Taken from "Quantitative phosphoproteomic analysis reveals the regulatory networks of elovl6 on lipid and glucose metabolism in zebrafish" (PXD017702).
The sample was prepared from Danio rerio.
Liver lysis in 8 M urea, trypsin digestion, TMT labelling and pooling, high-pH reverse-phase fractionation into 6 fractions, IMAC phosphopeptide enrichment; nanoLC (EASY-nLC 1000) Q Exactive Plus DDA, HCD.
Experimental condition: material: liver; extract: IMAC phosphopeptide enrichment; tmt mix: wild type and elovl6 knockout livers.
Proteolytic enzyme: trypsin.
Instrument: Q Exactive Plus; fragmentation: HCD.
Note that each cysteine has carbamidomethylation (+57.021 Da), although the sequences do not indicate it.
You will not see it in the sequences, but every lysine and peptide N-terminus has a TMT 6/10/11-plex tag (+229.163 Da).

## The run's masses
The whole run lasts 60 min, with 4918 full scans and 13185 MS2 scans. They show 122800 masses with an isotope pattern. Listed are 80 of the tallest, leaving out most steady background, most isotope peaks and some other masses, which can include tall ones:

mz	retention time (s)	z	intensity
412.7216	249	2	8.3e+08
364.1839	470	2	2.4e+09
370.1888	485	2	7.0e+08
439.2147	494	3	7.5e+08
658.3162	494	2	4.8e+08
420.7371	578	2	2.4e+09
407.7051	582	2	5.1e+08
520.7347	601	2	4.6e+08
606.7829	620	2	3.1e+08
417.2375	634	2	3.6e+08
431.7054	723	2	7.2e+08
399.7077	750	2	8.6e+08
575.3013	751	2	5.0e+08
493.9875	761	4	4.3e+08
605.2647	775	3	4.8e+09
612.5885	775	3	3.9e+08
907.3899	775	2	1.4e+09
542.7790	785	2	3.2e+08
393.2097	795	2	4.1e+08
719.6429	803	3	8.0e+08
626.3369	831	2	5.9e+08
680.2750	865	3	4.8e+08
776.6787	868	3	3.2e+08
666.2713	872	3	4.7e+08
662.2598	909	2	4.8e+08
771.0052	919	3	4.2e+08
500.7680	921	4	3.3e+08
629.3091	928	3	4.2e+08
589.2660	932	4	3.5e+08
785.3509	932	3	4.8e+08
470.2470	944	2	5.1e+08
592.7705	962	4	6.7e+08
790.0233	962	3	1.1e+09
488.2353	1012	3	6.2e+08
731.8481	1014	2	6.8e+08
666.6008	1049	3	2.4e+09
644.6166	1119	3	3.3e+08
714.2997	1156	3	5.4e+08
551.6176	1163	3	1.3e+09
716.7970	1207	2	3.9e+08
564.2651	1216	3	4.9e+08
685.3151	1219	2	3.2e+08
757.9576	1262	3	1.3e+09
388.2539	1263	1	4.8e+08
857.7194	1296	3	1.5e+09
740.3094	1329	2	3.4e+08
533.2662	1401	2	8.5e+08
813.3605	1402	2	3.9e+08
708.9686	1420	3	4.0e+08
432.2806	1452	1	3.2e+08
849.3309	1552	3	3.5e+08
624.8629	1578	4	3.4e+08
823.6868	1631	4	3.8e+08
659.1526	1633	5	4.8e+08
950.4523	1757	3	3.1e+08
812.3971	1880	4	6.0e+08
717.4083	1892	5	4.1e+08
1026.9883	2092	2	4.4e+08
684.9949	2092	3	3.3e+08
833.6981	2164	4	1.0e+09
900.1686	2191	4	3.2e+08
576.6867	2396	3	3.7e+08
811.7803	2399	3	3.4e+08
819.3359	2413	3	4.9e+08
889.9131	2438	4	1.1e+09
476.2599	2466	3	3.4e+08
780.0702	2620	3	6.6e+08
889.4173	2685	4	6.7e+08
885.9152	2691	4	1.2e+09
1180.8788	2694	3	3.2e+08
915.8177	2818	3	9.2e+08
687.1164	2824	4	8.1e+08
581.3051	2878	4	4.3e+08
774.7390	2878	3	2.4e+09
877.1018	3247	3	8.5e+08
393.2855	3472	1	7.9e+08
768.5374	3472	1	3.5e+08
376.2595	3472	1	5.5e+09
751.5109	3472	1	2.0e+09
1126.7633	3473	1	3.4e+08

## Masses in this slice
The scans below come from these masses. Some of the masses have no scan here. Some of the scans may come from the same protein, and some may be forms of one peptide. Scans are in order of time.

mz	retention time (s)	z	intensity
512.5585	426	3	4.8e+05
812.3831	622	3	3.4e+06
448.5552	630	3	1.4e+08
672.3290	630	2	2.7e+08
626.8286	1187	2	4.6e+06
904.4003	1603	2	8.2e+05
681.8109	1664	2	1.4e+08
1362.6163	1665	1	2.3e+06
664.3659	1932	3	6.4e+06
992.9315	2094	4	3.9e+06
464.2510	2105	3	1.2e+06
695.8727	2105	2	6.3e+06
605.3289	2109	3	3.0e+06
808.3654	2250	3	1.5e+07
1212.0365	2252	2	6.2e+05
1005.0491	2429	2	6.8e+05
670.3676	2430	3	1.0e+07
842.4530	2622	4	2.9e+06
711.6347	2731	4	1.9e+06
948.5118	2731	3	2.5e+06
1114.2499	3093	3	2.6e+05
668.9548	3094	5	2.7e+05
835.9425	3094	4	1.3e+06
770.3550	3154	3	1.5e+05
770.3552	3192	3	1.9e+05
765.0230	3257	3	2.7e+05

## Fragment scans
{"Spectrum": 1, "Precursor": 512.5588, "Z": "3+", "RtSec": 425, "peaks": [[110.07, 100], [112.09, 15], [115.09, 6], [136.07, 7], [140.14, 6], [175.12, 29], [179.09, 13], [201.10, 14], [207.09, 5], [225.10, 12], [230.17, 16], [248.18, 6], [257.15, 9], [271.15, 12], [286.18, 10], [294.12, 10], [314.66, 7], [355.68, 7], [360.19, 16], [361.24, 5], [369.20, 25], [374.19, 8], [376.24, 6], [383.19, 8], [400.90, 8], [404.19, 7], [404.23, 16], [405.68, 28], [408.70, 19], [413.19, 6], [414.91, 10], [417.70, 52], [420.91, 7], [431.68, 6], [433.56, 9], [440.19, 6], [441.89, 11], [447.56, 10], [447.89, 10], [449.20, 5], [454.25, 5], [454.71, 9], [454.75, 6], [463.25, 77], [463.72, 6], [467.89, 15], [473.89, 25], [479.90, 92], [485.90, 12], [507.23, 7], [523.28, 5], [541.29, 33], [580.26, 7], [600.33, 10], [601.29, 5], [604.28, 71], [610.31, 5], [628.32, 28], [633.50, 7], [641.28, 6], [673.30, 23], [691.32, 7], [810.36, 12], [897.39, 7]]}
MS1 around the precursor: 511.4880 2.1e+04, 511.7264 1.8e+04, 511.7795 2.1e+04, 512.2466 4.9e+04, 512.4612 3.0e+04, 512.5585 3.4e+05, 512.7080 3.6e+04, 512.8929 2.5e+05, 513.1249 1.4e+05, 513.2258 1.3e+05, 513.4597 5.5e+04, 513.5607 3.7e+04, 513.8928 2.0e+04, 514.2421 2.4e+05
Fragment ions: 110.07: immonium H, 112.09: immonium R-NH3, 175.12: y1, 207.09: int SH-H2O, 225.10: int SH, 230.17: tag ion, 271.15: b3(2+), 314.66: b4(2+), 374.19: b5-H2O(2+), 376.24: a2, 383.19: b5(2+), 404.23: b2, 405.68: y7-H3PO4(2+), 417.70: b6-H3PO4(2+), 449.20: y8-H3PO4(2+), 479.90: p-H3PO4(3+), 507.23: y4, 523.28: b3-H2O, 541.29: b3, 600.33: a4, 604.28: y5, 610.31: b4-H2O, 628.32: b4, 673.30: y6-H3PO4, 810.36: y7-H3PO4, 897.39: y8-H3PO4
ID: SSHSHS(ph)PMSNR
Assignment confidence: high
Next best: nothing close
Source protein: Transformer-2 protein homolog beta (tra2b, Q7ZUG9)

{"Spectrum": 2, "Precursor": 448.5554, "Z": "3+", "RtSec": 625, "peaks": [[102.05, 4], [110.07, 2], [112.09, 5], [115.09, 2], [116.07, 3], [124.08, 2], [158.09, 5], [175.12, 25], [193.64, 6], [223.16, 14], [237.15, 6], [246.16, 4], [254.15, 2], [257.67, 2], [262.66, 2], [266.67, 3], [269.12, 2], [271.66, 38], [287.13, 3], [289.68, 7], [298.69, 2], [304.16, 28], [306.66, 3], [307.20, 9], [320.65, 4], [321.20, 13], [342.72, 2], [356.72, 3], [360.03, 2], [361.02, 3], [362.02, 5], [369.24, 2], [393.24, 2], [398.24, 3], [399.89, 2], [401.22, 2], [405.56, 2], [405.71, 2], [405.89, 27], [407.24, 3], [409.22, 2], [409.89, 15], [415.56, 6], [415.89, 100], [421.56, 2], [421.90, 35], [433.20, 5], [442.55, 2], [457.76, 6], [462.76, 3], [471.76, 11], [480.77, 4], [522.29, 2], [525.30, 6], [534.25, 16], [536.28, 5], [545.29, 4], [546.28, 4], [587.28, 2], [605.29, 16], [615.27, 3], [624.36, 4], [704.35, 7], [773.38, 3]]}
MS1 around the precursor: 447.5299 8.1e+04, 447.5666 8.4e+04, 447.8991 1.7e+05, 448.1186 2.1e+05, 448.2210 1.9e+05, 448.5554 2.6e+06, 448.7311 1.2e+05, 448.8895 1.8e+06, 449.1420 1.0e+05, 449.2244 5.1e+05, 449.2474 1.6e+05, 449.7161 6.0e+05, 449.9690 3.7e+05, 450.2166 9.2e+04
Fragment ions: 102.05: immonium E, 112.09: immonium R-NH3, 158.09: y1-NH3, 175.12: y1, 193.64: b1(2+), 237.15: b2(2+), 271.66: b3-H3PO4(2+), 287.13: y2-NH3, 304.16: y2, 320.65: b3(2+), 321.20: b4-H3PO4(2+), 356.72: b5-H3PO4(2+), 405.71: b5(2+), 407.24: b6-H3PO4(2+), 415.89: p-H3PO4(3+), 433.20: y3, 442.55: p-H2O(3+), 471.76: b7-H3PO4(2+), 534.25: y4, 536.28: b8-H3PO4(2+), 587.28: y5-H2O, 605.29: y5, 704.35: y6, 773.38: y7-H3PO4
ID: RSS(ph)VATEER
Assignment confidence: high
Next best: nothing close
Source protein: IQ motif-containing GTPase-activating protein 2 (iqgap2, A2CE93)

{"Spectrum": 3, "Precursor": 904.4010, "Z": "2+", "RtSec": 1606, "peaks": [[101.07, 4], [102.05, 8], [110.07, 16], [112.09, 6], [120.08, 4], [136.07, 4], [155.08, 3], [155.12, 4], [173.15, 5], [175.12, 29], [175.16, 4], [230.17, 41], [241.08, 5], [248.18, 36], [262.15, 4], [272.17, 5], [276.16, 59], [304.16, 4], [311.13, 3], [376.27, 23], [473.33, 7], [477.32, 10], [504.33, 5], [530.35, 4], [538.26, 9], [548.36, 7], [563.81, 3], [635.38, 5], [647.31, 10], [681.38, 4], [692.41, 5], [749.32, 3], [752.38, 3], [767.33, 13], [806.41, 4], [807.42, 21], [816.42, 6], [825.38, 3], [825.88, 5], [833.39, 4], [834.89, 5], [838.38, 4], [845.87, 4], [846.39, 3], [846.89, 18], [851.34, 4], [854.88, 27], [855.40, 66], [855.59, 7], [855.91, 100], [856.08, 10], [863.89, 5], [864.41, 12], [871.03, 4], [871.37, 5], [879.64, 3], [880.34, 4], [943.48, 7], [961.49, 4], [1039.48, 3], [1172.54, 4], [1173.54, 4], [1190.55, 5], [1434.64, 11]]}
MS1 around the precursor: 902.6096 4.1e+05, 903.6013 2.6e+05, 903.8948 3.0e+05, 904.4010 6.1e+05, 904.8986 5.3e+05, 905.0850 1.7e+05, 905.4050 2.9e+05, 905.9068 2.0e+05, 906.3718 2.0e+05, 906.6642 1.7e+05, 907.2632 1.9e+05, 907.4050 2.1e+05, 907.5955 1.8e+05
Fragment ions: nothing assigned
ID: unidentified

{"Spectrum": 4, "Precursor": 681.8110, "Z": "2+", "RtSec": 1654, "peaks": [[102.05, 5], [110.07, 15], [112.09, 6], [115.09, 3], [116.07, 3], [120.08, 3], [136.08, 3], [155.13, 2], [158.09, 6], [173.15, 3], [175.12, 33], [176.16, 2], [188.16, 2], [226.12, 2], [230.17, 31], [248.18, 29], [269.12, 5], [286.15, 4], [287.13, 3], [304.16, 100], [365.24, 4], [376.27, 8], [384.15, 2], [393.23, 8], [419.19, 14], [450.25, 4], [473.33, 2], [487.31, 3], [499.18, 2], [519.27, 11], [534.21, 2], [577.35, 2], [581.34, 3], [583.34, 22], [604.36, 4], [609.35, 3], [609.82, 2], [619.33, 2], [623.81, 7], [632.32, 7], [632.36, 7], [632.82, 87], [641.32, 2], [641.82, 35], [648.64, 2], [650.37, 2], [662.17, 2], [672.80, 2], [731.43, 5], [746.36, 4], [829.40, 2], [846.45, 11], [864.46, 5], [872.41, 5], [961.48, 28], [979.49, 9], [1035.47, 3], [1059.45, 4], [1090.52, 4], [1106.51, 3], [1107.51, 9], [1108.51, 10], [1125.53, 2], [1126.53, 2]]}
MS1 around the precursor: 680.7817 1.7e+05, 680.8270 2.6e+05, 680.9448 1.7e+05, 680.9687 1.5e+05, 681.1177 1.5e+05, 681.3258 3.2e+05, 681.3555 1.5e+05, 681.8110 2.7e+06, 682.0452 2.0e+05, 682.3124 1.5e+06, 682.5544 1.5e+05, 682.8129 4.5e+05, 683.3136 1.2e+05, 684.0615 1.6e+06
Fragment ions: 102.05: immonium E, 112.09: immonium R-NH3, 136.08: immonium Y, 158.09: y1-NH3, 175.12: y1, 230.17: tag ion, 286.15: y2-H2O, 287.13: y2-NH3, 304.16: y2, 365.24: a1, 393.23: b1, 419.19: y3, 450.25: b2, 519.27: b3-H3PO4, 534.21: y4, 632.36: b4-H3PO4, 632.82: p-H3PO4(2+), 672.80: p-H2O(2+), 731.43: b5-H3PO4, 746.36: y6, 829.40: b5, 846.45: b6-H3PO4, 872.41: y8-H3PO4, 961.48: b7-H3PO4, 1059.45: b7, 1090.52: b8-H3PO4
ID: YGS(ph)IVDDER
Assignment confidence: high
Next best: nothing close
Source protein: IQ motif-containing GTPase-activating protein 2 (iqgap2, A2CE93)

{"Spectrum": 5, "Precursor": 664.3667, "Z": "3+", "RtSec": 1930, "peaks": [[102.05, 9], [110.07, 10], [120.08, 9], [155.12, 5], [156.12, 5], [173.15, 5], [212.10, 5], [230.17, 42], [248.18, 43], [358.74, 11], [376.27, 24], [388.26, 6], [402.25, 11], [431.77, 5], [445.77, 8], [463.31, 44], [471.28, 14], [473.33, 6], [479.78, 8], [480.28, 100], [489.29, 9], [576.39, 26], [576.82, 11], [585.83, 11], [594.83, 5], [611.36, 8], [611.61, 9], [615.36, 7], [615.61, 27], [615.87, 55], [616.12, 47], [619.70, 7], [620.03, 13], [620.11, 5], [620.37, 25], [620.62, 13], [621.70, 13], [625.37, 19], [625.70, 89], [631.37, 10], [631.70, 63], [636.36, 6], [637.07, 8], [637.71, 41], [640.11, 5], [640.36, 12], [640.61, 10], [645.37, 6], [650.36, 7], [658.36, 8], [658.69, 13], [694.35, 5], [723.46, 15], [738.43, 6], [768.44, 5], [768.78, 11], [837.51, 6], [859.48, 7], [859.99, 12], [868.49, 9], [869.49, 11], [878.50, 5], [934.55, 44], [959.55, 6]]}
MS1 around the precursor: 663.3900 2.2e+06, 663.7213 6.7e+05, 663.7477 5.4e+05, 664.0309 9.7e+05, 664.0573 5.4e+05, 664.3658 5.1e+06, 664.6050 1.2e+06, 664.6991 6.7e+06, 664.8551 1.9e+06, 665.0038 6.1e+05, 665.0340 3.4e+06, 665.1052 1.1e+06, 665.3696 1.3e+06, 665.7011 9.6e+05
Fragment ions: 102.05: immonium E, 120.08: immonium F, 230.17: tag ion, 358.74: b2(2+), 376.27: y1, 402.25: b3(2+), 445.77: b4(2+), 463.31: y2, 480.28: b5-H3PO4(2+), 576.39: y3, 585.83: b7-H3PO4(2+), 631.70: p-H3PO4(3+), 658.36: p-H2O(3+), 658.69: p-NH3(3+), 723.46: y4, 837.51: y5, 934.55: y6, 959.55: b5-H3PO4
ID: KESSS(ph)PNFLSK
Assignment confidence: fairly high
Next best: nothing close
Source protein: PR domain zinc finger protein 2 (prdm2b, F1QGQ8)

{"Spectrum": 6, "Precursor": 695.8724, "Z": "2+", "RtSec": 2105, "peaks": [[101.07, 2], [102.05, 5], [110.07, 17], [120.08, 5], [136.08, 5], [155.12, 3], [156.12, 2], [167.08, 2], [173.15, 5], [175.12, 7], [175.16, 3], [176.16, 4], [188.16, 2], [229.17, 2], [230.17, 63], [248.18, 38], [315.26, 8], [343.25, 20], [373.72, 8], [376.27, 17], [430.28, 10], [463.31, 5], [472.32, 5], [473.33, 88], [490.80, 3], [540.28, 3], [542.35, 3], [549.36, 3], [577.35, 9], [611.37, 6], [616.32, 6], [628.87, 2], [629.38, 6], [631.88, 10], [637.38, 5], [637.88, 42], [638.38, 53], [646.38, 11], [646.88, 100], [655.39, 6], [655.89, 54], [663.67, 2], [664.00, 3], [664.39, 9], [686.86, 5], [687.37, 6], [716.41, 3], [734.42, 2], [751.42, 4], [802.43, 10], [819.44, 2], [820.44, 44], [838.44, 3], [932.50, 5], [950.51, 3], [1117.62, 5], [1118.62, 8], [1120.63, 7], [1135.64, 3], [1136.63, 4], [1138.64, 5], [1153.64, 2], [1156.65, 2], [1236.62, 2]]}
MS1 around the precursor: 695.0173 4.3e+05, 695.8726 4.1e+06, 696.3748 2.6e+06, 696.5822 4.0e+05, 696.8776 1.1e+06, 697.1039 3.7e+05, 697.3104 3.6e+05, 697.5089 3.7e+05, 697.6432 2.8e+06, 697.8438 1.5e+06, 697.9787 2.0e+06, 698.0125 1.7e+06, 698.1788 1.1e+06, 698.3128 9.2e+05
Fragment ions: 120.08: immonium F, 230.17: tag ion, 315.26: a1, 343.25: b1, 376.27: y1, 430.28: b2, 473.33: y2, 542.35: y3-H3PO4, 549.36: a3, 577.35: b3, 629.38: y4-H3PO4, 646.38: b4-H2O, 646.88: p-H3PO4(2+), 664.39: b4, 686.86: p-H2O(2+), 687.37: p-H2O(2+) 13C, 716.41: y5-H3PO4, 751.42: b5, 820.44: b6-H3PO4, 950.51: y7-H3PO4
ID: LSFSSS(ph)PK
Assignment confidence: high
Next best: nothing close
Source protein: Serine/threonine-protein phosphatase 4 regulatory subunit 3 (smek1, Q5SP90)

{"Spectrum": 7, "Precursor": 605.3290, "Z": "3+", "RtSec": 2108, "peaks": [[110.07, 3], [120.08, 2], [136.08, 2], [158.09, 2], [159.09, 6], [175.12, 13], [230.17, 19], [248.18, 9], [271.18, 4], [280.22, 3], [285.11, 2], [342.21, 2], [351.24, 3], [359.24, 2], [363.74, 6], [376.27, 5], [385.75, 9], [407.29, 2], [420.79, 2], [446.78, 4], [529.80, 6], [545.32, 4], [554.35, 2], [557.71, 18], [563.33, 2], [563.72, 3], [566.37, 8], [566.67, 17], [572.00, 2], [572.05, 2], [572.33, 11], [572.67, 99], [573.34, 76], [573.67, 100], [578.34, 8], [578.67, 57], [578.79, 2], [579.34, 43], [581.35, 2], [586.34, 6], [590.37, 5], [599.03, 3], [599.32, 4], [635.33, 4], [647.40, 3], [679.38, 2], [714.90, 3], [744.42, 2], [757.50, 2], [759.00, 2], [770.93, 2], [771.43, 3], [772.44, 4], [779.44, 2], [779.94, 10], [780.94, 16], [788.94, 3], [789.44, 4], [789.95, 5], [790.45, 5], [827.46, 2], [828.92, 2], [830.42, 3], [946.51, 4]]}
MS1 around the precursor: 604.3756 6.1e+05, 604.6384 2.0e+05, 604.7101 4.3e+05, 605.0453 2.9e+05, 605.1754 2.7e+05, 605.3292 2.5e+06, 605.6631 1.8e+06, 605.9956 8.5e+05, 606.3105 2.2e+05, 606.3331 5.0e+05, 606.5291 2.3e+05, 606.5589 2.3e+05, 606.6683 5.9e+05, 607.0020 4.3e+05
Fragment ions: 158.09: y1-NH3, 159.09: immonium W, 175.12: y1, 230.17: tag ion, 271.18: y2-NH3, 342.21: y3-NH3, 351.24: b3(2+), 359.24: y3, 385.75: b4-H3PO4(2+), 529.80: b7-H3PO4(2+), 545.32: y4, 572.67: p-H3PO4(3+), 578.79: b7(2+), 586.34: b8-H3PO4(2+), 599.32: p-H2O(3+), 635.33: b8(2+), 679.38: b9-H3PO4(2+), 714.90: b10-H3PO4(2+), 772.44: y6, 946.51: y8
ID: KGGS(ph)SSNLWALR
Assignment confidence: high
Next best: nothing close
Source protein: Adducin 2 (beta) (add2, F1QTE3)

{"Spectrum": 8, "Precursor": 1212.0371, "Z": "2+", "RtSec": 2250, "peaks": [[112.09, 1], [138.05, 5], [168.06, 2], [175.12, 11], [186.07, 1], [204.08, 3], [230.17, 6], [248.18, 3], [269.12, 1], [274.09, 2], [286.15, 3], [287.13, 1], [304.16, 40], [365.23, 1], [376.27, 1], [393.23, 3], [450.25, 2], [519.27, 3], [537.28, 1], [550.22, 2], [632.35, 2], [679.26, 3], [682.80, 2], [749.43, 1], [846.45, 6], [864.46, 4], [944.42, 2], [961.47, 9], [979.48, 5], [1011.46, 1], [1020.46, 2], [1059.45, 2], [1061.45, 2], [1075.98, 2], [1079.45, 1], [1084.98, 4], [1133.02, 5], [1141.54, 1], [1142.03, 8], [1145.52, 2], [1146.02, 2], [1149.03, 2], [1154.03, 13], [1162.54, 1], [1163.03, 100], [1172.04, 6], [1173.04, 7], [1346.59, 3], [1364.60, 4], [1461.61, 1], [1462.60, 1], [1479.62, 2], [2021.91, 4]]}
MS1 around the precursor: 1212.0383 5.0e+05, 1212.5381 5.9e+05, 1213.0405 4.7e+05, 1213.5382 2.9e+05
Compared with scan 4, this peptide measures about 1060.45 Da heavier. The peaks in common include that scan's b1, b2, b7, y1 and y2. Shifted by that mass: that scan's y3 to 1479.62 (y12 here).
Fragment ions: 112.09: immonium R-NH3, 175.12: y1, 230.17: tag ion, 286.15: y2-H2O, 287.13: y2-NH3, 304.16: y2, 365.23: a1, 393.23: b1, 450.25: b2, 519.27: b3-H3PO4, 550.22: y4, 632.35: b4-H3PO4, 679.26: y5, 682.80: y11(2+), 846.45: b6-H3PO4, 944.42: b6, 961.47: b7-H3PO4, 1011.46: b16-H3PO4(2+), 1059.45: b7, 1061.45: y9-H2O, 1075.98: b17-H3PO4(2+), 1079.45: y9, 1163.03: p-H3PO4(2+), 1346.59: y11-H2O, 1364.60: y11, 1461.61: y12-H2O, 1462.60: y12-NH3, 1479.62: y12, 2021.91: b16-H3PO4
ID: YGS(ph)IVDDERLSAEEMDER
Assignment confidence: high
Next best: nothing close
Source protein: IQ motif-containing GTPase-activating protein 2 (iqgap2, A2CE93)

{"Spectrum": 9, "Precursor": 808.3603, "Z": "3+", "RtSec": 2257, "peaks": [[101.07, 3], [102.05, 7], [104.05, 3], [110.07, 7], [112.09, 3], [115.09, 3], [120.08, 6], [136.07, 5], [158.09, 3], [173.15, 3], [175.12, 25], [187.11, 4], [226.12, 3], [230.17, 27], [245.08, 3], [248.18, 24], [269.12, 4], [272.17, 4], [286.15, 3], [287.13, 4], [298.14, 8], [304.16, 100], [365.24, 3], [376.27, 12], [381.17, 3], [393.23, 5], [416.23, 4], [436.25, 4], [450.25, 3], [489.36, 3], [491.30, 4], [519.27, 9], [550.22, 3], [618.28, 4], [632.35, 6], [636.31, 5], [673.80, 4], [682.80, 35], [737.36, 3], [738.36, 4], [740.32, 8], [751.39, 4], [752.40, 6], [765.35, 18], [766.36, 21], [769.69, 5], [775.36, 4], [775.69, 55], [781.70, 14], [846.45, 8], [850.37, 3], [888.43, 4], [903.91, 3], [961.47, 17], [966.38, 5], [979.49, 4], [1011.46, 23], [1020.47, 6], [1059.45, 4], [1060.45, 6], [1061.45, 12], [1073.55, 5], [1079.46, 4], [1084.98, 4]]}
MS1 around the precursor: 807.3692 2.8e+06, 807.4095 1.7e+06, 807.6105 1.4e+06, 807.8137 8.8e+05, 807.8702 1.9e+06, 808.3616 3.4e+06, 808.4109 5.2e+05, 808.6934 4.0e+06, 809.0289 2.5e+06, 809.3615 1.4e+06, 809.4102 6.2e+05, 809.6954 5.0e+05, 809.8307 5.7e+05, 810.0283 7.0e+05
The same neutral mass as scan 8, in a different charge state and at about the same time. Shared peaks include that scan's b1, b2, b7, y1, y2, y4, y9 and y11(2+).
Fragment ions: 102.05: immonium E, 104.05: immonium M, 112.09: immonium R-NH3, 136.07: immonium Y, 158.09: y1-NH3, 175.12: y1, 230.17: tag ion, 245.08: int DE, 286.15: y2-H2O, 287.13: y2-NH3, 304.16: y2, 365.24: a1, 393.23: b1, 450.25: b2, 519.27: b3-H3PO4, 550.22: y4, 618.28: y10(2+), 632.35: b4-H3PO4, 673.80: y11-H2O(2+), 682.80: y11(2+), 740.32: y12(2+), 775.69: p-H3PO4(3+), 846.45: b6-H3PO4, 888.43: b14-H3PO4(2+), 903.91: y15(2+), 961.47: b7-H3PO4, 966.38: y8, 1011.46: b16-H3PO4(2+), 1059.45: b7, 1060.45: b16(2+), 1061.45: y9-H2O, 1079.46: y9
ID: YGS(ph)IVDDERLSAEEMDER
Assignment confidence: high
Next best: nothing close
Source protein: IQ motif-containing GTPase-activating protein 2 (iqgap2, A2CE93)

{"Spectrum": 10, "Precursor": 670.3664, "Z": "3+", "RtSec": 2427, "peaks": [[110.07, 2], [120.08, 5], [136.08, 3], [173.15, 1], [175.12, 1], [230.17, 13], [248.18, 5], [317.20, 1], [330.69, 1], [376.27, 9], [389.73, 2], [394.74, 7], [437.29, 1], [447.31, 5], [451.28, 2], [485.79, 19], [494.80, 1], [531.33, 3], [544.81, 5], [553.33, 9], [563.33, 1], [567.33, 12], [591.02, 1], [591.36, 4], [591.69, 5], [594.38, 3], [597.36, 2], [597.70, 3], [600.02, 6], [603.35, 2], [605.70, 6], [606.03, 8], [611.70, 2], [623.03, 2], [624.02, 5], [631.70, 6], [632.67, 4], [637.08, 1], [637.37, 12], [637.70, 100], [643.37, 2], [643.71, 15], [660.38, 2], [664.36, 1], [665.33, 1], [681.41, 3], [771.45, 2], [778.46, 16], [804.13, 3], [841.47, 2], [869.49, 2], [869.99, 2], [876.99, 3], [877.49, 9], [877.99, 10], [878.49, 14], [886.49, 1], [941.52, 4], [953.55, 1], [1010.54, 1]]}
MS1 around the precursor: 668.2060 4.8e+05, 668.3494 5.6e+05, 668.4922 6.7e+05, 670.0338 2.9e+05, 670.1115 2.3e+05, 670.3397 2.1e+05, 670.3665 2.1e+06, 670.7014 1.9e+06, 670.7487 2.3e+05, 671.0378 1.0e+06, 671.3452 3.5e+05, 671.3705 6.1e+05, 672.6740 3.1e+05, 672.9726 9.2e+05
Fragment ions: 120.08: immonium F, 136.08: immonium Y, 230.17: tag ion, 317.20: b1, 376.27: y1, 389.73: y5(2+), 394.74: b5(2+), 447.31: y2, 451.28: b6(2+), 485.79: b7-H3PO4(2+), 531.33: b3, 567.33: b8-H3PO4(2+), 594.38: y3, 637.70: p-H3PO4(3+), 664.36: p-H2O(3+), 681.41: y4, 771.45: b5-NH3, 778.46: y5, 941.52: y6, 1010.54: y7-H3PO4
ID: STLTRLS(ph)YPSFAK
Assignment confidence: high
Next best: nothing close
Source protein: Bcl-2-like protein 12 isoform X1 (bcl2l12, A0AC58J2K2)

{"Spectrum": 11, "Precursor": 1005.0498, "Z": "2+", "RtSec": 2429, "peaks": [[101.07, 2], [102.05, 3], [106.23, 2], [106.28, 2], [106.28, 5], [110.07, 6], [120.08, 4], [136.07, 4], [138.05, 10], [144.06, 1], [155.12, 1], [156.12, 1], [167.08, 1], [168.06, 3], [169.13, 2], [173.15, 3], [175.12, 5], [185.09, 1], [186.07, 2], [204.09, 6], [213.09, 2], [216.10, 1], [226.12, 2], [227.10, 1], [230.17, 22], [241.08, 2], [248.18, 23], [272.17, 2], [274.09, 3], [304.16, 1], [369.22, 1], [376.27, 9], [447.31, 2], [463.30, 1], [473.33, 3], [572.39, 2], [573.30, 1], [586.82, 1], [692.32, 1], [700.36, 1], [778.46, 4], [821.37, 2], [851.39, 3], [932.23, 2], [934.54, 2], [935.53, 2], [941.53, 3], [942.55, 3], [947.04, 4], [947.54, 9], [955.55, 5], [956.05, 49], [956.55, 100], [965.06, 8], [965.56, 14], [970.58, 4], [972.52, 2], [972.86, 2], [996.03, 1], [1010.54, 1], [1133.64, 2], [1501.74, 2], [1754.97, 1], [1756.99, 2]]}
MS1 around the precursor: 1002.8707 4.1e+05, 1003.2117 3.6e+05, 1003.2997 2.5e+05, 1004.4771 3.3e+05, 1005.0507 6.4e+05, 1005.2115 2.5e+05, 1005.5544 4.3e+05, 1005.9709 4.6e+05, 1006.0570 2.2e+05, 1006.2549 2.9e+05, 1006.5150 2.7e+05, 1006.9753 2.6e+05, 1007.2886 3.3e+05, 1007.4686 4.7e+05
Same neutral mass as scan 10, in a different charge state and at about the same time. Shared peaks include that scan's y1, y2, y5 and y6.
Fragment ions: 120.08: immonium F, 136.07: immonium Y, 230.17: tag ion, 376.27: y1, 447.31: y2, 778.46: y5, 941.53: y6, 956.05: p-H3PO4(2+), 956.55: p-H3PO4(2+) 13C, 970.58: b7-H3PO4, 996.03: p-H2O(2+), 1010.54: y7-H3PO4, 1133.64: b8-H3PO4
ID: STLTRLS(ph)YPSFAK
Assignment confidence: medium
Next best: S(ph)TLTRLSYPSFAK (very low)
Localization is not certain.
Source protein: Bcl-2-like protein 12 isoform X1 (bcl2l12, A0AC58J2K2)

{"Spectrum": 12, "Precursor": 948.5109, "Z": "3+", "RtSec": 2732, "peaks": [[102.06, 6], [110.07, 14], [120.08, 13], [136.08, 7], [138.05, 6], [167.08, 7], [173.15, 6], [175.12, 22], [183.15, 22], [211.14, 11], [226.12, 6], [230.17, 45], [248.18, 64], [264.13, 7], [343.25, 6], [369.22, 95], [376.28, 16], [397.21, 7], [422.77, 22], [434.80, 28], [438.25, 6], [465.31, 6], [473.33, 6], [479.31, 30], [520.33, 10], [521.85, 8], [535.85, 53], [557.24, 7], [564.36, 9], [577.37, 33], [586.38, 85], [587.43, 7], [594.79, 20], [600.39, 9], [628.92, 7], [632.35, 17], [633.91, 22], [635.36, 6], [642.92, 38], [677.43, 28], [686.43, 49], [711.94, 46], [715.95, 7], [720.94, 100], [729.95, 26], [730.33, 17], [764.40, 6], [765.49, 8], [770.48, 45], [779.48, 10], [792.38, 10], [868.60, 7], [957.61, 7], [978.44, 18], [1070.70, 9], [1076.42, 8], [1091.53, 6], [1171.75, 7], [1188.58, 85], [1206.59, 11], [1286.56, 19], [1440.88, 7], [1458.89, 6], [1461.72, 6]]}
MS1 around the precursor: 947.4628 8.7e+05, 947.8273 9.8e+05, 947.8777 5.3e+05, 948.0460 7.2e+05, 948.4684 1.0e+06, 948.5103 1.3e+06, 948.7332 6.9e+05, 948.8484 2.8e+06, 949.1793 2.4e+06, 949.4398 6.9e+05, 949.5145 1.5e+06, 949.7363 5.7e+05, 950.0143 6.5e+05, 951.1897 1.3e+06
Fragment ions: 102.06: immonium E, 175.12: y1, 183.15: int PL-CO, 211.14: int PL, 230.17: tag ion, 369.22: y3, 397.21: int PLGE, 422.77: b3(2+), 438.25: y4-H3PO4, 479.31: b4(2+), 535.85: b5(2+), 557.24: int PLGEC, 577.37: b6-H2O(2+), 586.38: b6(2+), 587.43: b1, 594.79: y11-H3PO4(2+), 632.35: y6-H3PO4, 633.91: b7-H2O(2+), 642.92: b7(2+), 677.43: b8-H2O(2+), 686.43: b8(2+), 720.94: b9-H2O(2+), 729.95: b9(2+), 730.33: y6, 770.48: b10-H2O(2+), 779.48: b10(2+), 792.38: y7-H3PO4, 957.61: b4, 978.44: y9-H3PO4, 1070.70: b5, 1076.42: y9, 1091.53: y10-H3PO4, 1171.75: b6, 1188.58: y11-H3PO4, 1286.56: y11, 1440.88: b9-H2O, 1458.89: b9, 1461.72: y14-H3PO4
ID: KQELLTISSVPLGECPPS(ph)PPR
Assignment confidence: high
Next best: nothing close
Source protein: Rap1 GTPase-activating protein 2a isoform X1 (rap1gap2a, A0A8M9QHA0)

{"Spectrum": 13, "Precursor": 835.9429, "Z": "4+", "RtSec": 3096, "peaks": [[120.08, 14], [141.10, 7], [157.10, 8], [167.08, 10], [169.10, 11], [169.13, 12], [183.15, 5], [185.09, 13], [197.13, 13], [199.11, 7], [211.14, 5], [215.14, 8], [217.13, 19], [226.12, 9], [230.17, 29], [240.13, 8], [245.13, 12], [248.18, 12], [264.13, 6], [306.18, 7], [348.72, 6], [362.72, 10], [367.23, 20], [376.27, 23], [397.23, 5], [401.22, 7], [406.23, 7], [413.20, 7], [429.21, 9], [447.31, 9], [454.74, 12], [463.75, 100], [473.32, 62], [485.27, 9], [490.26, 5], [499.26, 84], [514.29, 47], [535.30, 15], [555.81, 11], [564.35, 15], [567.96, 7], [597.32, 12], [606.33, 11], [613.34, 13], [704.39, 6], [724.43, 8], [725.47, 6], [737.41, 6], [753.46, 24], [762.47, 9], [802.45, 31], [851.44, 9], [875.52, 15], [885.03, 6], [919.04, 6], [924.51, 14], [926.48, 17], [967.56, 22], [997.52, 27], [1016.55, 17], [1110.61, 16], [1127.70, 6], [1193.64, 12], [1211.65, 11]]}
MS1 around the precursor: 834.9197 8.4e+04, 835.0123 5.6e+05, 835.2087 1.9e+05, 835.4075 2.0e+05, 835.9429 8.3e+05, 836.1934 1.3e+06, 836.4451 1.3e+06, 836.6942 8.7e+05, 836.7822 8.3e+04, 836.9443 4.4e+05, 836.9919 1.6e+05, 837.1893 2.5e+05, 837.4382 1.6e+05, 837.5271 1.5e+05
Fragment ions: 120.08: immonium F, 157.10: int PS-CO, 167.08: int PS-H2O, 169.13: int PV-CO, 183.15: int PL-CO, 185.09: int PS, 197.13: int PV, 199.11: int TP, 211.14: int PL, 215.14: int LT, 217.13: int FP-CO, 230.17: tag ion, 245.13: int FP, 306.18: b3(2+), 362.72: b4(2+), 367.23: b1, 376.27: y1, 397.23: b5-H2O(2+), 406.23: b5(2+), 413.20: int PLSD, 429.21: int PSPF, 454.74: b6-H2O(2+), 463.75: b6(2+), 473.32: y2, 490.26: b7-H2O(2+), 499.26: b7(2+), 514.29: b2, 555.81: b8(2+), 564.35: y6-H3PO4(2+), 567.96: y10(3+), 597.32: b9-H2O(2+), 606.33: b9(2+), 613.34: y6(2+), 704.39: y8-H3PO4(2+), 724.43: b4, 802.45: y10-H3PO4(2+), 851.44: y10(2+), 924.51: y12-H3PO4(2+), 926.48: b6, 997.52: b7, 1016.55: y14-H3PO4(2+), 1110.61: b8, 1127.70: y6-H3PO4, 1193.64: b9-H2O, 1211.65: b9
ID: HFPLSDALTPSPFPVLS(ph)PKMS(ph)PK
Assignment confidence: high
Next best: nothing close
Source protein: PR domain zinc finger protein 2 (prdm2b, F1QGQ8)

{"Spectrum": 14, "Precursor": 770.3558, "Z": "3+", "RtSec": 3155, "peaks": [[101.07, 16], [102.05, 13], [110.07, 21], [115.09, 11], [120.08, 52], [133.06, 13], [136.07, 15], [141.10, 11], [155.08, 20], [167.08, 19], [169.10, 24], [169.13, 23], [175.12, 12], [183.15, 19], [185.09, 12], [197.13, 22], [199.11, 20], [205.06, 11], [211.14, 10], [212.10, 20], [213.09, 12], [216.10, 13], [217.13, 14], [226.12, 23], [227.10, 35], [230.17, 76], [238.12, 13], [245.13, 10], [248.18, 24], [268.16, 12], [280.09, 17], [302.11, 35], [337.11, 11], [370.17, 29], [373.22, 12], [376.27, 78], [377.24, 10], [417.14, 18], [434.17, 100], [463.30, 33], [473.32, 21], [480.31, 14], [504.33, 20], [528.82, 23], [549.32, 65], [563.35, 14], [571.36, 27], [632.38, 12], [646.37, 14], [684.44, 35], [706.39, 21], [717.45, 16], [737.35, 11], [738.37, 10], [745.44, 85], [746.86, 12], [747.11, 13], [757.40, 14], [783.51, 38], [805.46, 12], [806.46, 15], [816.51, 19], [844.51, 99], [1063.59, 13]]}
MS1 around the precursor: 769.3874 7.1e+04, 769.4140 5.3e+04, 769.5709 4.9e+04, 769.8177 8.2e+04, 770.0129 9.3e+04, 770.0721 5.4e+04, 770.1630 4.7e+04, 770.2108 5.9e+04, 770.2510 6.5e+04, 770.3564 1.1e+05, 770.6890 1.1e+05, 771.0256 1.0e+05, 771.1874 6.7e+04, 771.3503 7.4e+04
Fragment ions: 120.08: immonium F, 133.06: y1, 216.10: y2-CH4SO, 226.12: int APG, 230.17: tag ion, 268.16: int APV, 280.09: y2, 302.11: int PGM(ox), 337.11: y3, 370.17: y4-CH4SO, 377.24: b1, 417.14: y4-NH3, 434.17: y4, 549.32: b3, 646.37: b4, 717.45: a5, 745.44: b5, 816.51: a6, 844.51: b6
ID: FTAPVVPS(ph)SFNFGGSAPGM(ox)N
Assignment confidence: very low
Next best: FTAPVVPSS(ph)FNFGGSAPGM(ox)N (very low); FTAPVVPSSFNFGGS(ph)APGM(ox)N (very low)
Localization is not certain.
Source protein: Importin-7 (ipo7, Q6NYN3)

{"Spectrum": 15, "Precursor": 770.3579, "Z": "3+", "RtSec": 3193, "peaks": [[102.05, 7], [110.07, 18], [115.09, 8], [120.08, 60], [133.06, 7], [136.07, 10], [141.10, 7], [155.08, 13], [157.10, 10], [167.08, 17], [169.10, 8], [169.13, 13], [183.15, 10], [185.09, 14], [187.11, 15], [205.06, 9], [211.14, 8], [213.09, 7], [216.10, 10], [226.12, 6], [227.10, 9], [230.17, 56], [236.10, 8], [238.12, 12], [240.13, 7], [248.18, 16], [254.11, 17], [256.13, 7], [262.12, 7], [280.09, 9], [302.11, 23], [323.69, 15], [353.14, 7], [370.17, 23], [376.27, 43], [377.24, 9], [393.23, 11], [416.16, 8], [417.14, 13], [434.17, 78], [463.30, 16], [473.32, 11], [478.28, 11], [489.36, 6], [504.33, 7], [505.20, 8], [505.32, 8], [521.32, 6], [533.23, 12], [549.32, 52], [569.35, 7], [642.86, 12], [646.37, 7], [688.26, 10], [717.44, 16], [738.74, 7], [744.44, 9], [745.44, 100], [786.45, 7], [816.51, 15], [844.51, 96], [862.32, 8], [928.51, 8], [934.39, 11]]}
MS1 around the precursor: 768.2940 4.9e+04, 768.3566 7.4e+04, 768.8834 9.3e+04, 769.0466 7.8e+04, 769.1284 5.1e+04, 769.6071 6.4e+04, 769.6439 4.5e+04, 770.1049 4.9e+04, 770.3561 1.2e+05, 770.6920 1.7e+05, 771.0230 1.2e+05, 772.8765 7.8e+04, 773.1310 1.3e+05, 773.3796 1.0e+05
Fragment ions: 120.08: immonium F, 133.06: y1, 141.10: int AP-CO, 155.08: int PG, 169.10: int AP, 205.06: int GM(ox), 216.10: y2-CH4SO, 226.12: int APG, 230.17: tag ion, 238.12: int SAP-H2O, 256.13: int SAP, 262.12: int FN, 280.09: y2, 302.11: int PGM(ox), 370.17: y4-CH4SO, 377.24: b1, 416.16: y4-H2O, 417.14: y4-NH3, 434.17: y4, 478.28: b2, 505.20: y5, 521.32: a3, 549.32: b3, 646.37: b4, 688.26: y8-H2O, 717.44: a5, 745.44: b5, 816.51: a6, 844.51: b6
ID: FTAPVVPS(ph)SFNFGGSAPGM(ox)N
Assignment confidence: low
Next best: FTAPVVPSS(ph)FNFGGSAPGM(ox)N (very low); FTAPVVPSSFNFGGS(ph)APGM(ox)N (very low)
Localization is not certain.
Source protein: Importin-7 (ipo7, Q6NYN3)

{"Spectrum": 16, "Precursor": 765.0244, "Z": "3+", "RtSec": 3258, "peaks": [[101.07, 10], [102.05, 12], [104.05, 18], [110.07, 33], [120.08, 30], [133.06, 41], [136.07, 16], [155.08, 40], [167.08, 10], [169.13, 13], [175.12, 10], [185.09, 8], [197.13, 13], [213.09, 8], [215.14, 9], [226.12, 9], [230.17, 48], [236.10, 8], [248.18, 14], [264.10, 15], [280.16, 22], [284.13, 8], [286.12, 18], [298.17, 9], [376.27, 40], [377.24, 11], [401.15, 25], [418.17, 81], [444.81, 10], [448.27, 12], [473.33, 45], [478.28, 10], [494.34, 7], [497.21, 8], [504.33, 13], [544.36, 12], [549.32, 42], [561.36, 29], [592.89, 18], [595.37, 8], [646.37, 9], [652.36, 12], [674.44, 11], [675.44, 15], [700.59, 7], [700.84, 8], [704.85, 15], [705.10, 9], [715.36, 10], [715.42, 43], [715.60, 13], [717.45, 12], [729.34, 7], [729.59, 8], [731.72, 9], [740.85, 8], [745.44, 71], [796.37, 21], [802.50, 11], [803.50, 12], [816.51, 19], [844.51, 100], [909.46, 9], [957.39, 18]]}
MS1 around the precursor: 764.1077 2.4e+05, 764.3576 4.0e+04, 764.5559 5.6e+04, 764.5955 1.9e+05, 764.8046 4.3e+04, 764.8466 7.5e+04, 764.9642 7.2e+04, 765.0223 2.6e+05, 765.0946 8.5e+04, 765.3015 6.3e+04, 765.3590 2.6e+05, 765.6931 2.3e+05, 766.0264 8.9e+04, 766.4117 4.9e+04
Fragment ions: 104.05: immonium M, 120.08: immonium F, 133.06: y1, 226.12: int APG, 230.17: tag ion, 264.10: y2, 286.12: int PGM, 377.24: b1, 401.15: y4-NH3, 418.17: y4, 478.28: b2, 549.32: b3, 646.37: b4, 717.45: a5, 745.44: b5, 816.51: a6, 844.51: b6
ID: FTAPVVPS(ph)SFNFGGSAPGMN
Assignment confidence: very low
Next best: FTAPVVPSS(ph)FNFGGSAPGMN (very low); FTAPVVPSSFNFGGS(ph)APGMN (very low)
Localization is not certain.
Source protein: Importin-7 (ipo7, Q6NYN3)

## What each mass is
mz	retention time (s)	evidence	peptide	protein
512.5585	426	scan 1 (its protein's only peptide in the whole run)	SSHSHS(ph)PMSNR	tra2b (rests on one peptide)
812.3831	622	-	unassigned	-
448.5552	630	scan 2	RSS(ph)VATEER	iqgap2
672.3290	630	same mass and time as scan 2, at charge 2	RSS(ph)VATEER	iqgap2
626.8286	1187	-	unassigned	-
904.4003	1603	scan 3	unassigned	-
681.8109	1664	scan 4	YGS(ph)IVDDER	iqgap2
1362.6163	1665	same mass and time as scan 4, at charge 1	YGS(ph)IVDDER	iqgap2
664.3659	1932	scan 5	KESSS(ph)PNFLSK	prdm2b
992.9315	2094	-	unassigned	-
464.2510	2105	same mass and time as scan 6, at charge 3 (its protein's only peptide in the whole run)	LSFSSS(ph)PK	smek1 (rests on one peptide)
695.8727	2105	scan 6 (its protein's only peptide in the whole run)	LSFSSS(ph)PK	smek1 (rests on one peptide)
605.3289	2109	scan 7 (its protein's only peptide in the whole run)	KGGS(ph)SSNLWALR	add2 (rests on one peptide)
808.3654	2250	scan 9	YGS(ph)IVDDERLSAEEMDER	iqgap2
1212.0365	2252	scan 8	YGS(ph)IVDDERLSAEEMDER	iqgap2
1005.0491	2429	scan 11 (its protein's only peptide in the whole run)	STLTRLS(ph)YPSFAK (site uncertain)	bcl2l12 (rests on one peptide)
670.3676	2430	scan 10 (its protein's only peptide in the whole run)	STLTRLS(ph)YPSFAK	bcl2l12 (rests on one peptide)
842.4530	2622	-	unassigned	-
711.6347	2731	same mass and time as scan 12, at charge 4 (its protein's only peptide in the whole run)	KQELLTISSVPLGECPPS(ph)PPR	rap1gap2a (rests on one peptide)
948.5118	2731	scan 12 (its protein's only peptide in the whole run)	KQELLTISSVPLGECPPS(ph)PPR	rap1gap2a (rests on one peptide)
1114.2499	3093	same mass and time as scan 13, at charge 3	HFPLSDALTPSPFPVLS(ph)PKMS(ph)PK	prdm2b
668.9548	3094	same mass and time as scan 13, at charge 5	HFPLSDALTPSPFPVLS(ph)PKMS(ph)PK	prdm2b
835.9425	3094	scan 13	HFPLSDALTPSPFPVLS(ph)PKMS(ph)PK	prdm2b
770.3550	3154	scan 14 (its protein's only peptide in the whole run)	FTAPVVPS(ph)SFNFGGSAPGM(ox)N (site uncertain)	ipo7 (rests on one peptide)
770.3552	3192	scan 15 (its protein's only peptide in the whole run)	FTAPVVPS(ph)SFNFGGSAPGM(ox)N (site uncertain)	ipo7 (rests on one peptide)
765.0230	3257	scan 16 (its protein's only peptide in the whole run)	FTAPVVPS(ph)SFNFGGSAPGMN (site uncertain)	ipo7 (rests on one peptide)

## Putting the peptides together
- Scans 2, 4, 8 and 9: 3 peptides of IQ motif-containing GTPase-activating protein 2 (iqgap2, A2CE93). These scans cover residues 26-43 and 286-294 of its 1680 residues.
- Scans 5 and 13: 2 peptides of PR domain zinc finger protein 2 (prdm2b, F1QGQ8). These scans cover residues 965-987 and 1118-1128 of its 1792 residues.